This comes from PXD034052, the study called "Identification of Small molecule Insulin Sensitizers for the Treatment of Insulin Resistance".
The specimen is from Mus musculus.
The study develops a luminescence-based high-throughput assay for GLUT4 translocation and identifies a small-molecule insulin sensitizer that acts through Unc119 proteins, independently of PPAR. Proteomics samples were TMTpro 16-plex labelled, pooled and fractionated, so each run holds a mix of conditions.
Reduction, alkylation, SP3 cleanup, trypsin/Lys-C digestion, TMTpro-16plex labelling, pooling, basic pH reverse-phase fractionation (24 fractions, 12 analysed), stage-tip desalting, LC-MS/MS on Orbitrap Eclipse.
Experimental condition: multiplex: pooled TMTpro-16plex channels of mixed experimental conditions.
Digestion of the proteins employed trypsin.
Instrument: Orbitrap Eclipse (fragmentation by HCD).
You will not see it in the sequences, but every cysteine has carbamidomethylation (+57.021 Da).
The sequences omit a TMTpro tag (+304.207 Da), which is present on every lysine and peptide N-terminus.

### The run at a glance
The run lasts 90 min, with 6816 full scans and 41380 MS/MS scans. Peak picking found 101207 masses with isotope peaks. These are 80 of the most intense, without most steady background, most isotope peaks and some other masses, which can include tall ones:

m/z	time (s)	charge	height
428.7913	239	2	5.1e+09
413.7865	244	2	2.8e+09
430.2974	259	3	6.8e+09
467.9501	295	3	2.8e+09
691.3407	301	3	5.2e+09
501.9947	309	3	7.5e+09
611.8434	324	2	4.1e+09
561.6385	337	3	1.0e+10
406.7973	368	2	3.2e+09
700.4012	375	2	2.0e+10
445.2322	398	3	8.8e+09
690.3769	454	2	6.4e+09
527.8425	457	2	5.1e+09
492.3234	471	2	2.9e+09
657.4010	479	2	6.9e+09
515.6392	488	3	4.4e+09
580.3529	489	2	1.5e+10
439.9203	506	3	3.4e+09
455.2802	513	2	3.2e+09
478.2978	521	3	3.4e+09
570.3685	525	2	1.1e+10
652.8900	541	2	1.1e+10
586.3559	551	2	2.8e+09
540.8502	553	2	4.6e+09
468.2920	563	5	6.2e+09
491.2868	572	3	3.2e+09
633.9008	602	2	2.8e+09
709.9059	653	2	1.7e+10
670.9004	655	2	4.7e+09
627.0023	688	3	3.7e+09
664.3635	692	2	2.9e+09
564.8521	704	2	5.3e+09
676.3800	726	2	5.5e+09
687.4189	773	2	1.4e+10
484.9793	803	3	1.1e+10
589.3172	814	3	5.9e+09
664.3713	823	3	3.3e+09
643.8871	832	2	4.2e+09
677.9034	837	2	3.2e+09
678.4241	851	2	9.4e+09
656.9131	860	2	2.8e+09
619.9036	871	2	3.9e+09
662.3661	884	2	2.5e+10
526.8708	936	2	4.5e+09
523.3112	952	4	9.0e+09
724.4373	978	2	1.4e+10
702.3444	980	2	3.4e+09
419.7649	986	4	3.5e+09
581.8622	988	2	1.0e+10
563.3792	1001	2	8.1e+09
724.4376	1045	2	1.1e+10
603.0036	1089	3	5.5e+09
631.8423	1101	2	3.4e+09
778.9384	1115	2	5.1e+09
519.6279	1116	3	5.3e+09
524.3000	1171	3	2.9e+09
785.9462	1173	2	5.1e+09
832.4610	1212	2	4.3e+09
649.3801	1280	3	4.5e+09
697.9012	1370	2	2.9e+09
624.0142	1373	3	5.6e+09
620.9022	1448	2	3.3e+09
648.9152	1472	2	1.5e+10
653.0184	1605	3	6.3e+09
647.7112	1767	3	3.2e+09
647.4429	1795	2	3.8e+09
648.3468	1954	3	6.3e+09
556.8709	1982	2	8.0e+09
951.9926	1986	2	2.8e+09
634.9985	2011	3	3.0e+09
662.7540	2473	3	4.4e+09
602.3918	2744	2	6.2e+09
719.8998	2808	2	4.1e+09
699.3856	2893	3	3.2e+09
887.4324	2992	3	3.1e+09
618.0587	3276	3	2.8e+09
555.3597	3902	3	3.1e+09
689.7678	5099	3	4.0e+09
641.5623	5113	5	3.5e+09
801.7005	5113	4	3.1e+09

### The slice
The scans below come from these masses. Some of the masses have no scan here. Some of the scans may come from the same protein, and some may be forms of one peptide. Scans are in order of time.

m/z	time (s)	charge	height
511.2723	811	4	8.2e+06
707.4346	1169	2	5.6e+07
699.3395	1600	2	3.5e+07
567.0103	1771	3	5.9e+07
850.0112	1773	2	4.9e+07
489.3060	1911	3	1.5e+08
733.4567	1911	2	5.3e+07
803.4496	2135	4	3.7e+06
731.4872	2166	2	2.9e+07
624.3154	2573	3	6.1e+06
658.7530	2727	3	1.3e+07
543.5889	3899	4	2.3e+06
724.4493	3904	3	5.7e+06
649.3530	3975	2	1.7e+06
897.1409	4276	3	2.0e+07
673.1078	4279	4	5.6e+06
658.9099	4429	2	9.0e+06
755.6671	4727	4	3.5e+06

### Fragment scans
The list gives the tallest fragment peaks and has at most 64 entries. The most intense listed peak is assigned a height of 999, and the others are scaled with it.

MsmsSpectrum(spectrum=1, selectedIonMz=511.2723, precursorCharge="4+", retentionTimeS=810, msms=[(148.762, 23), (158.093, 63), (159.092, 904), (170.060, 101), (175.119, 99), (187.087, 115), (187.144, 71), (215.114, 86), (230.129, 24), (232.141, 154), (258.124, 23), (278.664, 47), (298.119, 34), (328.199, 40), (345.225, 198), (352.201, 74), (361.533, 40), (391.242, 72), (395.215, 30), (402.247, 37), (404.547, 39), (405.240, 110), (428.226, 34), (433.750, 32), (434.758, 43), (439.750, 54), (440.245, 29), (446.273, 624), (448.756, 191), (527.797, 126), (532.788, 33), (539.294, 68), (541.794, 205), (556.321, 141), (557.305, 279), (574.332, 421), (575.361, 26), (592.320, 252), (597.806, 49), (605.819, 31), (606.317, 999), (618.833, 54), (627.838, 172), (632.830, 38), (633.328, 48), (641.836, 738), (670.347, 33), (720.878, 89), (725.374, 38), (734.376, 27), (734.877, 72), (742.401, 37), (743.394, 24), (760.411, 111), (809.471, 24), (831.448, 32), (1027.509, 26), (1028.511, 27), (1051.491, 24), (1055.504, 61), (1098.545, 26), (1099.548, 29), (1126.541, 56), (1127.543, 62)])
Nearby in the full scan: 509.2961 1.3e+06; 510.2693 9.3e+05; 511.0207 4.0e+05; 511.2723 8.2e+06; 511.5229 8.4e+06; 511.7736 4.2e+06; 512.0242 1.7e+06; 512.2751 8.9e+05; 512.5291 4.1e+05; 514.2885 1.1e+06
Interpreted peaks:
606.317: b7++
159.092: imm(W)
641.836: b8++
446.273: y4+
574.332: y5+
557.305: y5-NH3+
541.794: b6++
345.225: y3+
448.756: b5++
232.141: y2+
556.321: y5-H2O+
760.411: y6+
405.240: b4++
175.119: y1+
215.114: y2-NH3+
734.877: b9++
158.093: y1-NH3+
439.750: b5-H2O++
597.806: b7-NH3++
633.328: b8-NH3++
278.664: y5-H2O++
361.533: b6+++
328.199: y3-NH3+
404.547: b7+++
632.830: b8-H2O++
742.401: y6-H2O+
428.226: b8+++
532.788: b6-H2O++
831.448: y7+
440.245: b5-NH3++
575.361: b2+
809.471: b4+
230.129: int AW-CO
258.124: int AW
Best match: RNPHSWEAWQTLGR
Conf.: almost certain, 99%
Other candidates: none found
From: Tetratricopeptide repeat protein 33 (Ttc33, Q9D6K7)

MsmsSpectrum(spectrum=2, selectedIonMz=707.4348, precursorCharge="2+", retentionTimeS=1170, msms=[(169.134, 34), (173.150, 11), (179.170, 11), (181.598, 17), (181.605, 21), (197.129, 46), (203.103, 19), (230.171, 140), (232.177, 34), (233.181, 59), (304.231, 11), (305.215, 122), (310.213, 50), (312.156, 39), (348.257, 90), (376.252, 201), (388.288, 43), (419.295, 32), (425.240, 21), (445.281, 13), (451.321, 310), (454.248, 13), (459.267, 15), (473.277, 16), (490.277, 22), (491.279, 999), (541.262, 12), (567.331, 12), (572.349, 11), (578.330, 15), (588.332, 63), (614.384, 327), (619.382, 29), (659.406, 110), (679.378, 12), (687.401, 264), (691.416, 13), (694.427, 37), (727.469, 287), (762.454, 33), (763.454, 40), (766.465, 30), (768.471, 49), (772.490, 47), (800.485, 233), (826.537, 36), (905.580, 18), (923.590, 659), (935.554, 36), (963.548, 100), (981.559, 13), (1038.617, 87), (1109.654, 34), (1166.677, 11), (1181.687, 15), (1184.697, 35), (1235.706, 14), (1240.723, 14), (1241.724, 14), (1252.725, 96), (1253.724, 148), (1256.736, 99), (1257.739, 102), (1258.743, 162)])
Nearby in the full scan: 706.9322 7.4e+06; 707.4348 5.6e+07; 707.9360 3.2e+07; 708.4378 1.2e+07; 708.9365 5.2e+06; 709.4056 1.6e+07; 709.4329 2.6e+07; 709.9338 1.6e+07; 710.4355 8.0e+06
Interpreted peaks:
491.279: b2+
923.590: y5+
614.384: y2+
451.321: y1+
727.469: y3+
687.401: b4+
800.485: b5+
376.252: b1+
305.215: whole tag
659.406: a4+
963.548: b6+
348.257: a1+
1038.617: y6+
588.332: b3+
310.213: int PVL
772.490: a5+
197.129: int PV
312.156: int DPV
935.554: a6+
826.537: y4+
169.134: int PV-CO
425.240: int DPVL
473.277: int PVLY
Best match: ADPVLYK
Conf.: almost certain, 99%
Other candidates: none found
From: Exostosin-2 (Ext2, P70428)

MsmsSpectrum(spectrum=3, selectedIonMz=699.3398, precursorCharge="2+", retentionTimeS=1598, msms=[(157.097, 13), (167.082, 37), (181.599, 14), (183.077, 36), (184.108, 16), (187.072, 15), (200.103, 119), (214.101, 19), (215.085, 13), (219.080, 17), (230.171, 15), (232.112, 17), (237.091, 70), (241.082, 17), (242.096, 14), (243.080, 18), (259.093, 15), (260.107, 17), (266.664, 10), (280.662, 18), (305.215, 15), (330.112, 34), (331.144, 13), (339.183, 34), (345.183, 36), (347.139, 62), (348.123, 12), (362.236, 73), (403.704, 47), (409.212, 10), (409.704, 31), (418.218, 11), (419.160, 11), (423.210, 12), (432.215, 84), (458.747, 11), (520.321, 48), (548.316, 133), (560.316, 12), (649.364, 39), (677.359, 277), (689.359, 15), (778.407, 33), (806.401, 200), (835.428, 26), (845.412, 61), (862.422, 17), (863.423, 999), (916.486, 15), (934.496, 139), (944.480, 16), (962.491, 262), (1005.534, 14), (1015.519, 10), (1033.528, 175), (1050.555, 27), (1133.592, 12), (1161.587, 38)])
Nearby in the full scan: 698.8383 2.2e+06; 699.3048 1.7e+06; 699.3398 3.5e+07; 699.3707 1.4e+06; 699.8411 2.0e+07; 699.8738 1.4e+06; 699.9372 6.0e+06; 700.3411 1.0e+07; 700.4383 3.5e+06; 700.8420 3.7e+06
Interpreted peaks:
863.423: b5+
677.359: b3+
962.491: b6+
806.401: b4+
1033.528: b7+
934.496: a6+
548.316: b2+
200.103: int AQ
362.236: b1+
237.091: y2+
347.139: y3-H2O+
845.412: b5-H2O+
520.321: a2+
649.364: a3+
1161.587: b8+
778.407: a4+
835.428: a5+
219.080: y2-H2O+
241.082: int EE-H2O
260.107: int QM
232.112: int QM-CO
944.480: b6-H2O+
187.072: int EG
259.093: int EE
305.215: whole tag
1005.534: a7+
157.097: int GV
331.144: int AQM
1133.592: a8+
348.123: y3-NH3+
419.160: y4-NH3+
1015.519: b7-H2O+
Best match: GWEEGVAQMS
Conf.: almost certain, 99%
Other candidates: none found
From: Peptidyl-prolyl cis-trans isomerase FKBP1A (Fkbp1a, P26883)

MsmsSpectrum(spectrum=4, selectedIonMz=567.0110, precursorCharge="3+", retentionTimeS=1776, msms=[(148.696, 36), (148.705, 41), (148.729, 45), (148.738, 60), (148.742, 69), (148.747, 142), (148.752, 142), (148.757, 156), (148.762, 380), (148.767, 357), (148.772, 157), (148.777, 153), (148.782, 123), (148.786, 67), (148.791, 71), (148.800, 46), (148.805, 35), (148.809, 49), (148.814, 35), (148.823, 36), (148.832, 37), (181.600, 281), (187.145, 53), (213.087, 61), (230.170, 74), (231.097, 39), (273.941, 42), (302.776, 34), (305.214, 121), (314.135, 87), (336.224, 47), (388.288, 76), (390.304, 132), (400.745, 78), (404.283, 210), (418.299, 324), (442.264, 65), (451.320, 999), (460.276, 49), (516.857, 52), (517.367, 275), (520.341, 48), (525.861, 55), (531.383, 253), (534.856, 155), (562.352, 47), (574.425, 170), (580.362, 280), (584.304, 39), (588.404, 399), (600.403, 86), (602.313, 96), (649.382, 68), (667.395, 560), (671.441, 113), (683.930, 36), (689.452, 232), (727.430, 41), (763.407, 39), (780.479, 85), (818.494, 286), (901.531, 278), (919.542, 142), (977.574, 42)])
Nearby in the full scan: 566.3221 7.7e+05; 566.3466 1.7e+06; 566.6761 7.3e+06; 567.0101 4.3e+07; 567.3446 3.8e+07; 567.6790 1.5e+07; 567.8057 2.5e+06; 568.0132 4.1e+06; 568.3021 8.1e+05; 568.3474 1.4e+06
Interpreted peaks:
451.320: y1+
667.395: y3+
588.404: b3+
818.494: b5+
580.362: y2+
901.531: b6-H2O+
517.367: b2+
689.452: b4+
404.283: b1+
919.542: b6+
305.214: whole tag
671.441: b4-H2O+
780.479: y4+
649.382: y3-H2O+
213.087: int TE-H2O
562.352: y2-H2O+
231.097: int TE
Best match: VLATETLSEK
Conf.: almost certain, 99%
Other candidates: none found
From: RNA ligase 1 (Rlig1, Q8BHN7)

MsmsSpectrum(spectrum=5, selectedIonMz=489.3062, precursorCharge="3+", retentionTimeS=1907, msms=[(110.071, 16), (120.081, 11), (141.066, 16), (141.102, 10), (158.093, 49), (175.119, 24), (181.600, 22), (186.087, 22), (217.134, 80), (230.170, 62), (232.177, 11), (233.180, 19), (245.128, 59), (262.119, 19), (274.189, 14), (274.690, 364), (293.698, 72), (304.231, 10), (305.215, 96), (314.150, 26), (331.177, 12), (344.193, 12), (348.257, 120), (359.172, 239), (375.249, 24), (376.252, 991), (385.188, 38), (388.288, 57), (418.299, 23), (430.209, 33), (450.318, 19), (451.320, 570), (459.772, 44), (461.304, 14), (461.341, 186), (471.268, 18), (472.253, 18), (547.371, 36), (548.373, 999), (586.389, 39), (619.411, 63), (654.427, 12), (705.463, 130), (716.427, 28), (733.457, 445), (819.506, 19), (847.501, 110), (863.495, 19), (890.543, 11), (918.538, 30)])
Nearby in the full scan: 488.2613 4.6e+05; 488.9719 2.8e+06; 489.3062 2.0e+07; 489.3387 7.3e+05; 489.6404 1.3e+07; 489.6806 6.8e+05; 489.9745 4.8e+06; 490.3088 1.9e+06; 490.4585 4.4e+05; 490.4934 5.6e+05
Interpreted peaks:
548.373: y2+
376.252: b1+
451.320: y1+
733.457: b4+
274.690: y2++
359.172: int PFN
461.341: a2+
705.463: a4+
348.257: a1+
847.501: b5+
305.215: whole tag
217.134: int PF-CO
619.411: y3+
245.128: int PF
158.093: int NA-CO
586.389: b3+
430.209: int PFNA
918.538: b6+
716.427: y4-NH3+
186.087: int NA
819.506: a5+
262.119: int FN
863.495: y5-NH3+
472.253: int LPFN
120.081: imm(F)
890.543: a6+
Best match: ALPFNAPK
Conf.: almost certain, 99%
Other candidates: none found
From: Coiled-coil domain-containing protein 124 (Ccdc124, Q9D8X2)

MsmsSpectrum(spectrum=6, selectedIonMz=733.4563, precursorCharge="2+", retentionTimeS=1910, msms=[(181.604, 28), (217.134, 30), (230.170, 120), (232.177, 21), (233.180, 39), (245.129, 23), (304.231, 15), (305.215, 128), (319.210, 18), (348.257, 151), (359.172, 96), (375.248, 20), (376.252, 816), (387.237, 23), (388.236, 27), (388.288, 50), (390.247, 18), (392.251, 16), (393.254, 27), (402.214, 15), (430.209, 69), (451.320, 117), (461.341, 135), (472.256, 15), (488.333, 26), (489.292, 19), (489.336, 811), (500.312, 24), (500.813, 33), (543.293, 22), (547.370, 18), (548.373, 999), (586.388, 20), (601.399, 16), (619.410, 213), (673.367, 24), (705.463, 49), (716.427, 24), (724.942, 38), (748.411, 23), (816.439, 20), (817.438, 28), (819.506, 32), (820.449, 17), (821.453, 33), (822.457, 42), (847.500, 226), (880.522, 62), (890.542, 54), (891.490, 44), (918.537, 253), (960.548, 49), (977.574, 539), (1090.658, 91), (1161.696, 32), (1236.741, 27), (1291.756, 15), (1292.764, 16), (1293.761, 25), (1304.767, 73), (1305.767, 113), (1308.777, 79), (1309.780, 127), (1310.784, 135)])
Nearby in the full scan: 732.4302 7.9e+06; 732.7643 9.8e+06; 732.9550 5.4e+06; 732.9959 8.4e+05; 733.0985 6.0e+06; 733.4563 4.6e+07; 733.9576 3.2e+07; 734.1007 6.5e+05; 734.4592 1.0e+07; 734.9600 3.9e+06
Same neutral mass as scan 5, at another charge and at about the same time. Recurring here: that scan's b1+, b3+, b5+, b6+, y1+, y2+ and y3+.
Interpreted peaks:
548.373: y2+
376.252: b1+
489.336: b2+
977.574: y6+
918.537: b6+
847.500: b5+
619.410: y3+
348.257: a1+
461.341: a2+
305.215: whole tag
451.320: y1+
359.172: int PFN
1090.658: y7+
430.209: int PFNA
880.522: y5+
890.542: a6+
960.548: y6-NH3+
724.942: prec-NH3++
819.506: a5+
217.134: int PF-CO
716.427: y4-NH3+
245.129: int PF
586.388: b3+
489.292: y6++
601.399: y3-H2O+
472.256: int LPFN
Best match: ALPFNAPK
Conf.: highly likely, 95%
Other candidates: none found
From: Coiled-coil domain-containing protein 124 (Ccdc124, Q9D8X2)

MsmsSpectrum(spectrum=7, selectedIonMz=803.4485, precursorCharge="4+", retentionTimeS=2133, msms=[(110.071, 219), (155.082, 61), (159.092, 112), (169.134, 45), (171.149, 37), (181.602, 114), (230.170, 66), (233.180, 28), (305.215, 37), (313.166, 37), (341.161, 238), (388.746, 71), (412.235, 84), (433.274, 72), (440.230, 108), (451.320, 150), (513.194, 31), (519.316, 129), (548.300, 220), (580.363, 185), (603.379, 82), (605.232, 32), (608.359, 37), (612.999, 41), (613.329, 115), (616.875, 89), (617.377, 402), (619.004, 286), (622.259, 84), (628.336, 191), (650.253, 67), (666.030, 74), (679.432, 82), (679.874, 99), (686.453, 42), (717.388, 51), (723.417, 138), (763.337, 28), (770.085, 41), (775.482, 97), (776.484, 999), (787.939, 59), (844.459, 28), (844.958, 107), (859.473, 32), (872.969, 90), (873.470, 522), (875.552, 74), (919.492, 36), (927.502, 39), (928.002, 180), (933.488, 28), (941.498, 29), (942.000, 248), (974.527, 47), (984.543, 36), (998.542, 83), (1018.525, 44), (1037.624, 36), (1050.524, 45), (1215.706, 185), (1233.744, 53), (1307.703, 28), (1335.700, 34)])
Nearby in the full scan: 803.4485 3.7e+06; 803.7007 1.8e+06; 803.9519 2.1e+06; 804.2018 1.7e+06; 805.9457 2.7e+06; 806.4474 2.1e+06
Interpreted peaks:
776.484: y4+
873.470: b11++
617.377: b6++
942.000: b12++
341.161: int PGW
548.300: b2+
110.071: imm(H)
628.336: b12+++
580.363: y2+
1215.706: y8+
451.320: y1+
723.417: b8++
519.316: b4++
159.092: imm(W)
440.230: int PGWV
844.958: b10++
998.542: b13++
679.432: y3+
875.552: y5+
666.030: b13+++
433.274: b1+
388.746: y4++
650.253: int PDENGH
155.082: int PG
787.939: b9++
1233.744: b6+
717.388: b15+++
686.453: int GKPV
305.215: whole tag
608.359: y8++
1037.624: b4+
513.194: int PDENG
933.488: b12-NH3++
1307.703: b19-NH3++
Best match: QN[+0.9840]GKPVPDENGHIPGWVPVEK
Conf.: almost certain, 99%
Other candidates: none found
From: RNA ligase 1 (Rlig1, Q8BHN7)

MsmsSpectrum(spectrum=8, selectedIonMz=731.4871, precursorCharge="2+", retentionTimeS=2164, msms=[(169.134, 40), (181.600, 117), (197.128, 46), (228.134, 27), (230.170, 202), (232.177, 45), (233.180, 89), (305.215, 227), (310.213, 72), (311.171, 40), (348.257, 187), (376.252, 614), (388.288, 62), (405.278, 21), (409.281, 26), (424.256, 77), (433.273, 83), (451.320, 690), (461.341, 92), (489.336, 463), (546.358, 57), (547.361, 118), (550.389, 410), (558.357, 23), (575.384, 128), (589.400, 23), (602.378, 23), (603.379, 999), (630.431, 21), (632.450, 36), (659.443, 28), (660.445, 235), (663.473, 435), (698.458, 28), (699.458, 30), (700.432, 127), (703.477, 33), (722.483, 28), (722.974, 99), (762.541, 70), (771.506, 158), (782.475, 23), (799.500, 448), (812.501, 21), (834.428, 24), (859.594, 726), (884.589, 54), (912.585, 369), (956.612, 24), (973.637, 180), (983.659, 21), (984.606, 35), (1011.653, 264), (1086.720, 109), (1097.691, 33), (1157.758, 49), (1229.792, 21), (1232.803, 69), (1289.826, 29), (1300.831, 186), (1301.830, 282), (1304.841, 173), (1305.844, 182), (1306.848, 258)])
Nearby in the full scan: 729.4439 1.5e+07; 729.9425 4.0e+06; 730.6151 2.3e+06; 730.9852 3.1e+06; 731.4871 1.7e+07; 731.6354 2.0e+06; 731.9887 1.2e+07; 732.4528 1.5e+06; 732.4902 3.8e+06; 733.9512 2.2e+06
Interpreted peaks:
603.379: b3+
859.594: y5+
451.320: y1+
376.252: b1+
489.336: b2+
799.500: b5+
663.473: y3+
550.389: y2+
912.585: b6+
1011.653: b7+
305.215: whole tag
348.257: a1+
973.637: y6+
771.506: a5+
575.384: a3+
700.432: b4+
1086.720: y7+
722.974: prec-NH3++
461.341: a2+
424.256: int LNPV
310.213: int PVL
762.541: y4+
884.589: a6+
197.128: int PV
169.134: int PV-CO
311.171: int NPV
722.483: prec-H2O++
228.134: int LN
409.281: int PVLV
956.612: y6-NH3+
782.475: b5-NH3+
983.659: a7+
Best match: ALNPVLVK
Conf.: almost certain, 99%
Other candidates: none found
From: Sulfate transporter (Slc26a2, Q62273)

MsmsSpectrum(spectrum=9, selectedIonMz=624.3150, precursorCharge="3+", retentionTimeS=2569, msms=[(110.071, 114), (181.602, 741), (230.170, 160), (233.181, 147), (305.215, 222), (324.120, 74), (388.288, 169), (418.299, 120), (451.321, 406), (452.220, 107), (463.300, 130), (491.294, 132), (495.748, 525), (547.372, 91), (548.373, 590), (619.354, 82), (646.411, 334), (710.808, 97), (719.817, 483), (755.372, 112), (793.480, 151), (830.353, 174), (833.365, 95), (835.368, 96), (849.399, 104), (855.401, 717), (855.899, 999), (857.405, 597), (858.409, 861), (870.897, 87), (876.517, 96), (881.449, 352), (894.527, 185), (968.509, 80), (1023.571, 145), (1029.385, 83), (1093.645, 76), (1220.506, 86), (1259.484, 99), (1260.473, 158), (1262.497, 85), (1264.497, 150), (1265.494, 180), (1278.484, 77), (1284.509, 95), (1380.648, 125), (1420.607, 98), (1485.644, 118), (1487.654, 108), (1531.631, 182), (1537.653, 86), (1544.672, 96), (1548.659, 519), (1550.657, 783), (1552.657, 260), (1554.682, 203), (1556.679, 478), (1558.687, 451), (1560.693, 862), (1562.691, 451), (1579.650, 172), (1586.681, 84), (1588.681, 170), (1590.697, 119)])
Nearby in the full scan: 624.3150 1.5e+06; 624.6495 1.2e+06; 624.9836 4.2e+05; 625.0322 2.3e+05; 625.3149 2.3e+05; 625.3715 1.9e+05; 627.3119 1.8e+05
Interpreted peaks: none
Best match: no confident match

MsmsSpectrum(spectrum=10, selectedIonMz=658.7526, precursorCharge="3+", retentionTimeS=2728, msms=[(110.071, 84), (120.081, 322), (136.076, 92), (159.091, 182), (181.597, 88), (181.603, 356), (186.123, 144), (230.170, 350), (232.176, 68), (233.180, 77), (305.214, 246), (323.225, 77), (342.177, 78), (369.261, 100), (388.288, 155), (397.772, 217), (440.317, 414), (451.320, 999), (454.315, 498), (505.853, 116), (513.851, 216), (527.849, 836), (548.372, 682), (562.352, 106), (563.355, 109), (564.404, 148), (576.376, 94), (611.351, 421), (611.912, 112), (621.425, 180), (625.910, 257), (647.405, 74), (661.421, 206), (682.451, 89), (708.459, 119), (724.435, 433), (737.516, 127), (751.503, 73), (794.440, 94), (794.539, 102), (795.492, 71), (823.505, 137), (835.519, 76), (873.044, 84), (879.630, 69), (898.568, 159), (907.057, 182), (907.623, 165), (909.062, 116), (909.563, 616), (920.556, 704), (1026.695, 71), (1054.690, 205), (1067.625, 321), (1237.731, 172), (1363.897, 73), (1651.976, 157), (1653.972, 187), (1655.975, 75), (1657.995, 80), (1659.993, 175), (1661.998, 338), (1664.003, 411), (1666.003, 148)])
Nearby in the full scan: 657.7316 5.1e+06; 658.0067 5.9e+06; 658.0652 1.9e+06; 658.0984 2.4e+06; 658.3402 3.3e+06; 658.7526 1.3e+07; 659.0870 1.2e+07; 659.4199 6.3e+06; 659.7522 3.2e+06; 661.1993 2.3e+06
Interpreted peaks: none
Best match: none found

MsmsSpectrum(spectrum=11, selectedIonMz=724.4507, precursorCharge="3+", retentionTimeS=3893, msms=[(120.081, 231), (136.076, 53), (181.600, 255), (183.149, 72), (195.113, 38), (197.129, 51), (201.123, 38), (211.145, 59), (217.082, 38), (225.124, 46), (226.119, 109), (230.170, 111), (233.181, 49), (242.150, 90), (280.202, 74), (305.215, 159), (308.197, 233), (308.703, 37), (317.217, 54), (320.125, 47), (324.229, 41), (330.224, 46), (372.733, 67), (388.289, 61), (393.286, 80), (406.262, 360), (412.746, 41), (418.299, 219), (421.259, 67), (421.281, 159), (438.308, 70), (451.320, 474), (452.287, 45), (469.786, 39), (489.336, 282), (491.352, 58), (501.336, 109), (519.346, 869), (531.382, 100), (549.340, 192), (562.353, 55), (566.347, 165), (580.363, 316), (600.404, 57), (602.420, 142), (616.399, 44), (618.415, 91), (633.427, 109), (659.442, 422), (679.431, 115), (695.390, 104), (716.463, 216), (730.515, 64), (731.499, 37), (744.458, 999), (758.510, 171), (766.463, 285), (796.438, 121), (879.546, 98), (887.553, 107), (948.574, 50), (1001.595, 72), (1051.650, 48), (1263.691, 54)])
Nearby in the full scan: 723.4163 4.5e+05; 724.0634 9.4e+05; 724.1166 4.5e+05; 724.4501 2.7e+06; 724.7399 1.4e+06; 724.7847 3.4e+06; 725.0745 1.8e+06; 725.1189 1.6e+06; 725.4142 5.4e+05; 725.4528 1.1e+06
Interpreted peaks:
744.458: b4+
519.346: b2+
451.320: y1+
406.262: b1+
580.363: y2+
766.463: y4+
308.197: int PPI
716.463: a4+
549.340: int PPILQ
305.215: whole tag
421.281: int PPIL
679.431: y3+
226.119: int PQ
501.336: b2-H2O+
879.546: y5+
242.150: int LQ
183.149: int IP-CO
211.145: int IP
491.352: a2+
562.353: y2-H2O+
1051.650: b7+
452.287: int PILQ
616.399: b3+
324.229: int PIL
195.113: int PP
201.123: int LS
Best match: TIPQPPILQLSVEK
Conf.: almost certain, 99%
Other candidates: none found
From: Protein transport protein Sec24A (Sec24a, Q3U2P1)

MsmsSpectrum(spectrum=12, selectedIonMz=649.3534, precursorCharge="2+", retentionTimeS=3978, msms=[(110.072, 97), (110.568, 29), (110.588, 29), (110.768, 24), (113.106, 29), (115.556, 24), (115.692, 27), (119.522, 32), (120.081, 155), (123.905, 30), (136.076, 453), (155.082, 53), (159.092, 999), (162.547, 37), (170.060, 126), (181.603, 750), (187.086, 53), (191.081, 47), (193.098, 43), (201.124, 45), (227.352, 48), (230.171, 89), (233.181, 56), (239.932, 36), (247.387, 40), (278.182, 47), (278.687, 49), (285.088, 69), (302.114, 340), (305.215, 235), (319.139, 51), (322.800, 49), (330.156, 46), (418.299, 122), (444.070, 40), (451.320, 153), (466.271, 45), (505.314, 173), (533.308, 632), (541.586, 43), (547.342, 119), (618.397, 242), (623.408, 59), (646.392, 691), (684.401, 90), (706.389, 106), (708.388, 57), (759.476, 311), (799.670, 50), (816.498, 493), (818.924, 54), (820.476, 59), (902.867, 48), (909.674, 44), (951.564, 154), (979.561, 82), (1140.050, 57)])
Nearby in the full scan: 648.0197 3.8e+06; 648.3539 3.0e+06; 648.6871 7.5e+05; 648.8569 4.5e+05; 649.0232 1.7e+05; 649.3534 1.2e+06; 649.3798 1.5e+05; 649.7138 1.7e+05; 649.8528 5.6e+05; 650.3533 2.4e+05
Interpreted peaks:
159.092: imm(W)
646.392: b3+
533.308: b2+
816.498: b5+
136.076: imm(Y)
302.114: y2-NH3+
759.476: b4+
618.397: a3+
305.215: whole tag
505.314: a2+
951.564: a6+
979.561: b6+
319.139: y2+
Best match: PMILGYWN
Conf.: highly likely, 95%
Other candidates: none found
From: Glutathione S-transferase Mu 1 (Gstm1, P10649)

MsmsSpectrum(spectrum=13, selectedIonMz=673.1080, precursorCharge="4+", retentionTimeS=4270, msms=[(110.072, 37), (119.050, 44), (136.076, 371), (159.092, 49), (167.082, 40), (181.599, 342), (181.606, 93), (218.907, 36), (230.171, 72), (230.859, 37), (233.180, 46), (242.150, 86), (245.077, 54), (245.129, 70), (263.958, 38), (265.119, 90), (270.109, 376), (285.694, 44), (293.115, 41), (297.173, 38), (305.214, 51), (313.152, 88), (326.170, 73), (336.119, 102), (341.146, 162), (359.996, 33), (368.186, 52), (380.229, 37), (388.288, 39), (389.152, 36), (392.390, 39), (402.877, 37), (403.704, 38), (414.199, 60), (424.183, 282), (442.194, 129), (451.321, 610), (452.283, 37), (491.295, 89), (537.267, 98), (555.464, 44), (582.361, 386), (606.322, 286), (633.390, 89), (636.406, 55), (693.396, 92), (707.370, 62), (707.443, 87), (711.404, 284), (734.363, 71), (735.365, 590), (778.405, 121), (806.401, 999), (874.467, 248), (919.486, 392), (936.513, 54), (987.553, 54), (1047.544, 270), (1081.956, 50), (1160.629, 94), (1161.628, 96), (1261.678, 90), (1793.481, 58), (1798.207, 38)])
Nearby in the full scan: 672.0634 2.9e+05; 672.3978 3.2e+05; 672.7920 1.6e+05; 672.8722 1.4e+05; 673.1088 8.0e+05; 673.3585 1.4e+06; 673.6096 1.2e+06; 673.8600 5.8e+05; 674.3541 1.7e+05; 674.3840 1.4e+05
Interpreted peaks:
806.401: b4+
451.321: y1+
735.365: b3+
919.486: b5+
582.361: y2+
270.109: int PGD
136.076: imm(Y)
606.322: b2+
711.404: y3+
1047.544: b6+
874.467: y4+
341.146: int PGDA
442.194: int PGDAT
778.405: a4+
1161.628: b7+ isotope
1160.629: b7+
693.396: y3-H2O+
265.119: int YE-CO
1261.678: b8+
491.295: b1+
242.150: int LQ
707.370: a3+
245.077: int DE
987.553: y5+
305.214: whole tag
159.092: imm(W)
293.115: int YE
Best match: WDEALQLTPGDATLYEMK
Conf.: almost certain, 99%
Other candidates: none found
From: Tetratricopeptide repeat protein 33 (Ttc33, Q9D6K7)

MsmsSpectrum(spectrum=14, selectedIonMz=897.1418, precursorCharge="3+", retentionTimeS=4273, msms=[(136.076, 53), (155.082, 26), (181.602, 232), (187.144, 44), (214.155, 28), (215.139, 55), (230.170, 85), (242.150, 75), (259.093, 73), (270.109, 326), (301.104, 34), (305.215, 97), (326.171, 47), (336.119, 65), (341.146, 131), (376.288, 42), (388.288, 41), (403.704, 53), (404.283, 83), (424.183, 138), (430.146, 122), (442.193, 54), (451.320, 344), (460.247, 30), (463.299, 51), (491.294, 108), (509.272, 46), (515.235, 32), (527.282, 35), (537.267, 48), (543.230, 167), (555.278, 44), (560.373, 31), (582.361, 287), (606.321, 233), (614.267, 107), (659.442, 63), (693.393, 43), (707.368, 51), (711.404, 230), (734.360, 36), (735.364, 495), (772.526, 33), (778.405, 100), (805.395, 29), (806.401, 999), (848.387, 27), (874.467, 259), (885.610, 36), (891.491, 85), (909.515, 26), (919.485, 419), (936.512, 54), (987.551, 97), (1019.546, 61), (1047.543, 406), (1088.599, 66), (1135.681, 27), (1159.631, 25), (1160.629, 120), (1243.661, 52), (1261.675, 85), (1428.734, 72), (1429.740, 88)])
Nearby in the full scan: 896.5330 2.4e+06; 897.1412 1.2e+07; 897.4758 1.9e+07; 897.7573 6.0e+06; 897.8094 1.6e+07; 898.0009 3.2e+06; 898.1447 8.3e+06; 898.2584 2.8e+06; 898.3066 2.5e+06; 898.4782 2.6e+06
Same neutral mass as scan 13, at another charge and at about the same time. The peaks in common include scan 13's b6+, b7+, b8+, y1+, y2+, y3+, y4+ and y5+.
Interpreted peaks:
806.401: b4+
735.364: b3+
919.485: b5+
1047.543: b6+
451.320: y1+
270.109: int PGD
582.361: y2+
874.467: y4+
606.321: b2+
711.404: y3+
341.146: int PGDA
1160.629: b7+
491.294: b1+
778.405: a4+
305.215: whole tag
987.551: y5+
1429.740: y10+ isotope
1261.675: b8+
891.491: a5+
242.150: int LQ
1428.734: y10+
1088.599: y6+
1019.546: a6+
215.139: int LT
442.193: int PGDAT
136.076: imm(Y)
1243.661: b8-H2O+
707.368: a3+
463.299: a1+
555.278: int PGDATL
187.144: int LT-CO
693.393: y3-H2O+
214.155: int LQ-CO
155.082: int PG
1159.631: y7+
Best match: WDEALQLTPGDATLYEMK
Conf.: almost certain, 99%
Other candidates: none found
From: Tetratricopeptide repeat protein 33 (Ttc33, Q9D6K7)

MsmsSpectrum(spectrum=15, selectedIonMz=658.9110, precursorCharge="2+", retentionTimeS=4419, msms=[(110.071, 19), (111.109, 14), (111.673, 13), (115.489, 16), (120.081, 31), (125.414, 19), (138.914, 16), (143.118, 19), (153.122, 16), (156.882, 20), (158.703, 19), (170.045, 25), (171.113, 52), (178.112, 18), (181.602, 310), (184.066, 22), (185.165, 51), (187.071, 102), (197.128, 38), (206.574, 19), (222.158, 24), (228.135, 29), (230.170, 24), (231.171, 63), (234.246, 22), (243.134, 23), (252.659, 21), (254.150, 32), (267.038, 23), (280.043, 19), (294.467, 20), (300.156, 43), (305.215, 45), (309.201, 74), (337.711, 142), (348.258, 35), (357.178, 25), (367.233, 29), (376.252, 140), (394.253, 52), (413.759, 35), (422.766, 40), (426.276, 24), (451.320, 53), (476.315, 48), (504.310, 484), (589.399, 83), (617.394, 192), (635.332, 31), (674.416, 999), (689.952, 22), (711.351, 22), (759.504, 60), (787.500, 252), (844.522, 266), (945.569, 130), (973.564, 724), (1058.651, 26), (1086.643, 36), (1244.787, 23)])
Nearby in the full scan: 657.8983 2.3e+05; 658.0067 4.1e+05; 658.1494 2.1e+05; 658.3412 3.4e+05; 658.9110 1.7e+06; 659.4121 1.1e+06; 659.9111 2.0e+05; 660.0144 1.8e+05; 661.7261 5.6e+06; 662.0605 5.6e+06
Interpreted peaks:
674.416: b4+
973.564: b7+
504.310: b2+
844.522: b6+
787.500: b5+
617.394: b3+
376.252: b1+
945.569: a7+
187.071: int GE
589.399: a3+
231.171: y2+
759.504: a5+
171.113: int LG
476.315: a2+
305.215: whole tag
300.156: int LGE
1086.643: b8+
348.258: a1+
228.135: int GLG
1058.651: a8+
357.178: int GLGE
243.134: int EI
143.118: int LG-CO
Best match: AQLGLGEIVL
Conf.: almost certain, 99%
Other candidates: none found
From: Tetratricopeptide repeat protein 33 (Ttc33, Q9D6K7)

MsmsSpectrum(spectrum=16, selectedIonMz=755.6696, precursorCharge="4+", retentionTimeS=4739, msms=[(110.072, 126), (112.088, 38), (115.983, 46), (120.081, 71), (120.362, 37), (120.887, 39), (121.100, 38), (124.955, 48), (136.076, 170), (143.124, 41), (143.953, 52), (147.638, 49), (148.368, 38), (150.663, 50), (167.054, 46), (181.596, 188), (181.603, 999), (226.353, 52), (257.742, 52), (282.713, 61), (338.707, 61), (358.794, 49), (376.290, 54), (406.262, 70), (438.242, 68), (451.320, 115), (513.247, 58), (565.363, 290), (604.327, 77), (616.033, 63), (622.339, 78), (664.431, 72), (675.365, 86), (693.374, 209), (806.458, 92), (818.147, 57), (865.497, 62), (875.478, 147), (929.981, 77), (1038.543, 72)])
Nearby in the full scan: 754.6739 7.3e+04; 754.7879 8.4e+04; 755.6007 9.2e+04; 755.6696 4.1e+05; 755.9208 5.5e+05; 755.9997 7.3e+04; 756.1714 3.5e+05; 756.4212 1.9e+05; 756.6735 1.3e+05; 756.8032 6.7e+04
Interpreted peaks:
565.363: y2+
693.374: b4+
136.076: imm(Y)
875.478: b6-H2O+
110.072: imm(H)
451.320: y1+
806.458: b5+
675.365: b4-H2O+
622.339: b3+
604.327: b3-H2O+
929.981: b13++
664.431: y3+
1038.543: b7-H2O+
120.081: imm(F)
406.262: b1+
Best match: TESALSYYEFLLHIQQQVNK
Conf.: highly likely, 90%
Other candidates: none found
From: Protein transport protein Sec24A (Sec24a, Q3U2P1)

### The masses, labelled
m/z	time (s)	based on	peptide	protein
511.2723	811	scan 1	RNPHSWEAWQTLGR	Ttc33
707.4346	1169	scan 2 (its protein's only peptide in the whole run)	ADPVLYK	Ext2 (rests on one peptide)
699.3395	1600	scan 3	GWEEGVAQMS	Fkbp1a
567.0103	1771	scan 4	VLATETLSEK	Rlig1
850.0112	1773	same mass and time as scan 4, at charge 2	VLATETLSEK	Rlig1
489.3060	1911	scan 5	ALPFNAPK	Ccdc124
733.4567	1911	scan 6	ALPFNAPK	Ccdc124
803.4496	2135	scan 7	QN[+0.9840]GKPVPDENGHIPGWVPVEK	Rlig1
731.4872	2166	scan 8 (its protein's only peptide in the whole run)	ALNPVLVK	Slc26a2 (rests on one peptide)
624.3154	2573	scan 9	unknown	-
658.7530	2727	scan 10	unknown	-
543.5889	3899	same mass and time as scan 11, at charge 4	TIPQPPILQLSVEK	Sec24a
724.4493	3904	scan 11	TIPQPPILQLSVEK	Sec24a
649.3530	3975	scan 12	PMILGYWN	Gstm1
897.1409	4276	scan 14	WDEALQLTPGDATLYEMK	Ttc33
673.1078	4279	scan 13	WDEALQLTPGDATLYEMK	Ttc33
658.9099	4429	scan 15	AQLGLGEIVL	Ttc33
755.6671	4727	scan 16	TESALSYYEFLLHIQQQVNK	Sec24a

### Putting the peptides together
- Scans 1, 13, 14 and 15: 3 peptides of Tetratricopeptide repeat protein 33 (Ttc33, Q9D6K7). These scans cover residues 82-99 and 122-145 of its 262 residues.
- Scans 4 and 7: 2 peptides of RNA ligase 1 (Rlig1, Q8BHN7). These scans cover residues 34-43 and 127-147 of its 327 residues.
- Scans 11 and 16: 2 peptides of Protein transport protein Sec24A (Sec24a, Q3U2P1). These scans cover residues 961-974 and 1071-1090 of its 1090 residues.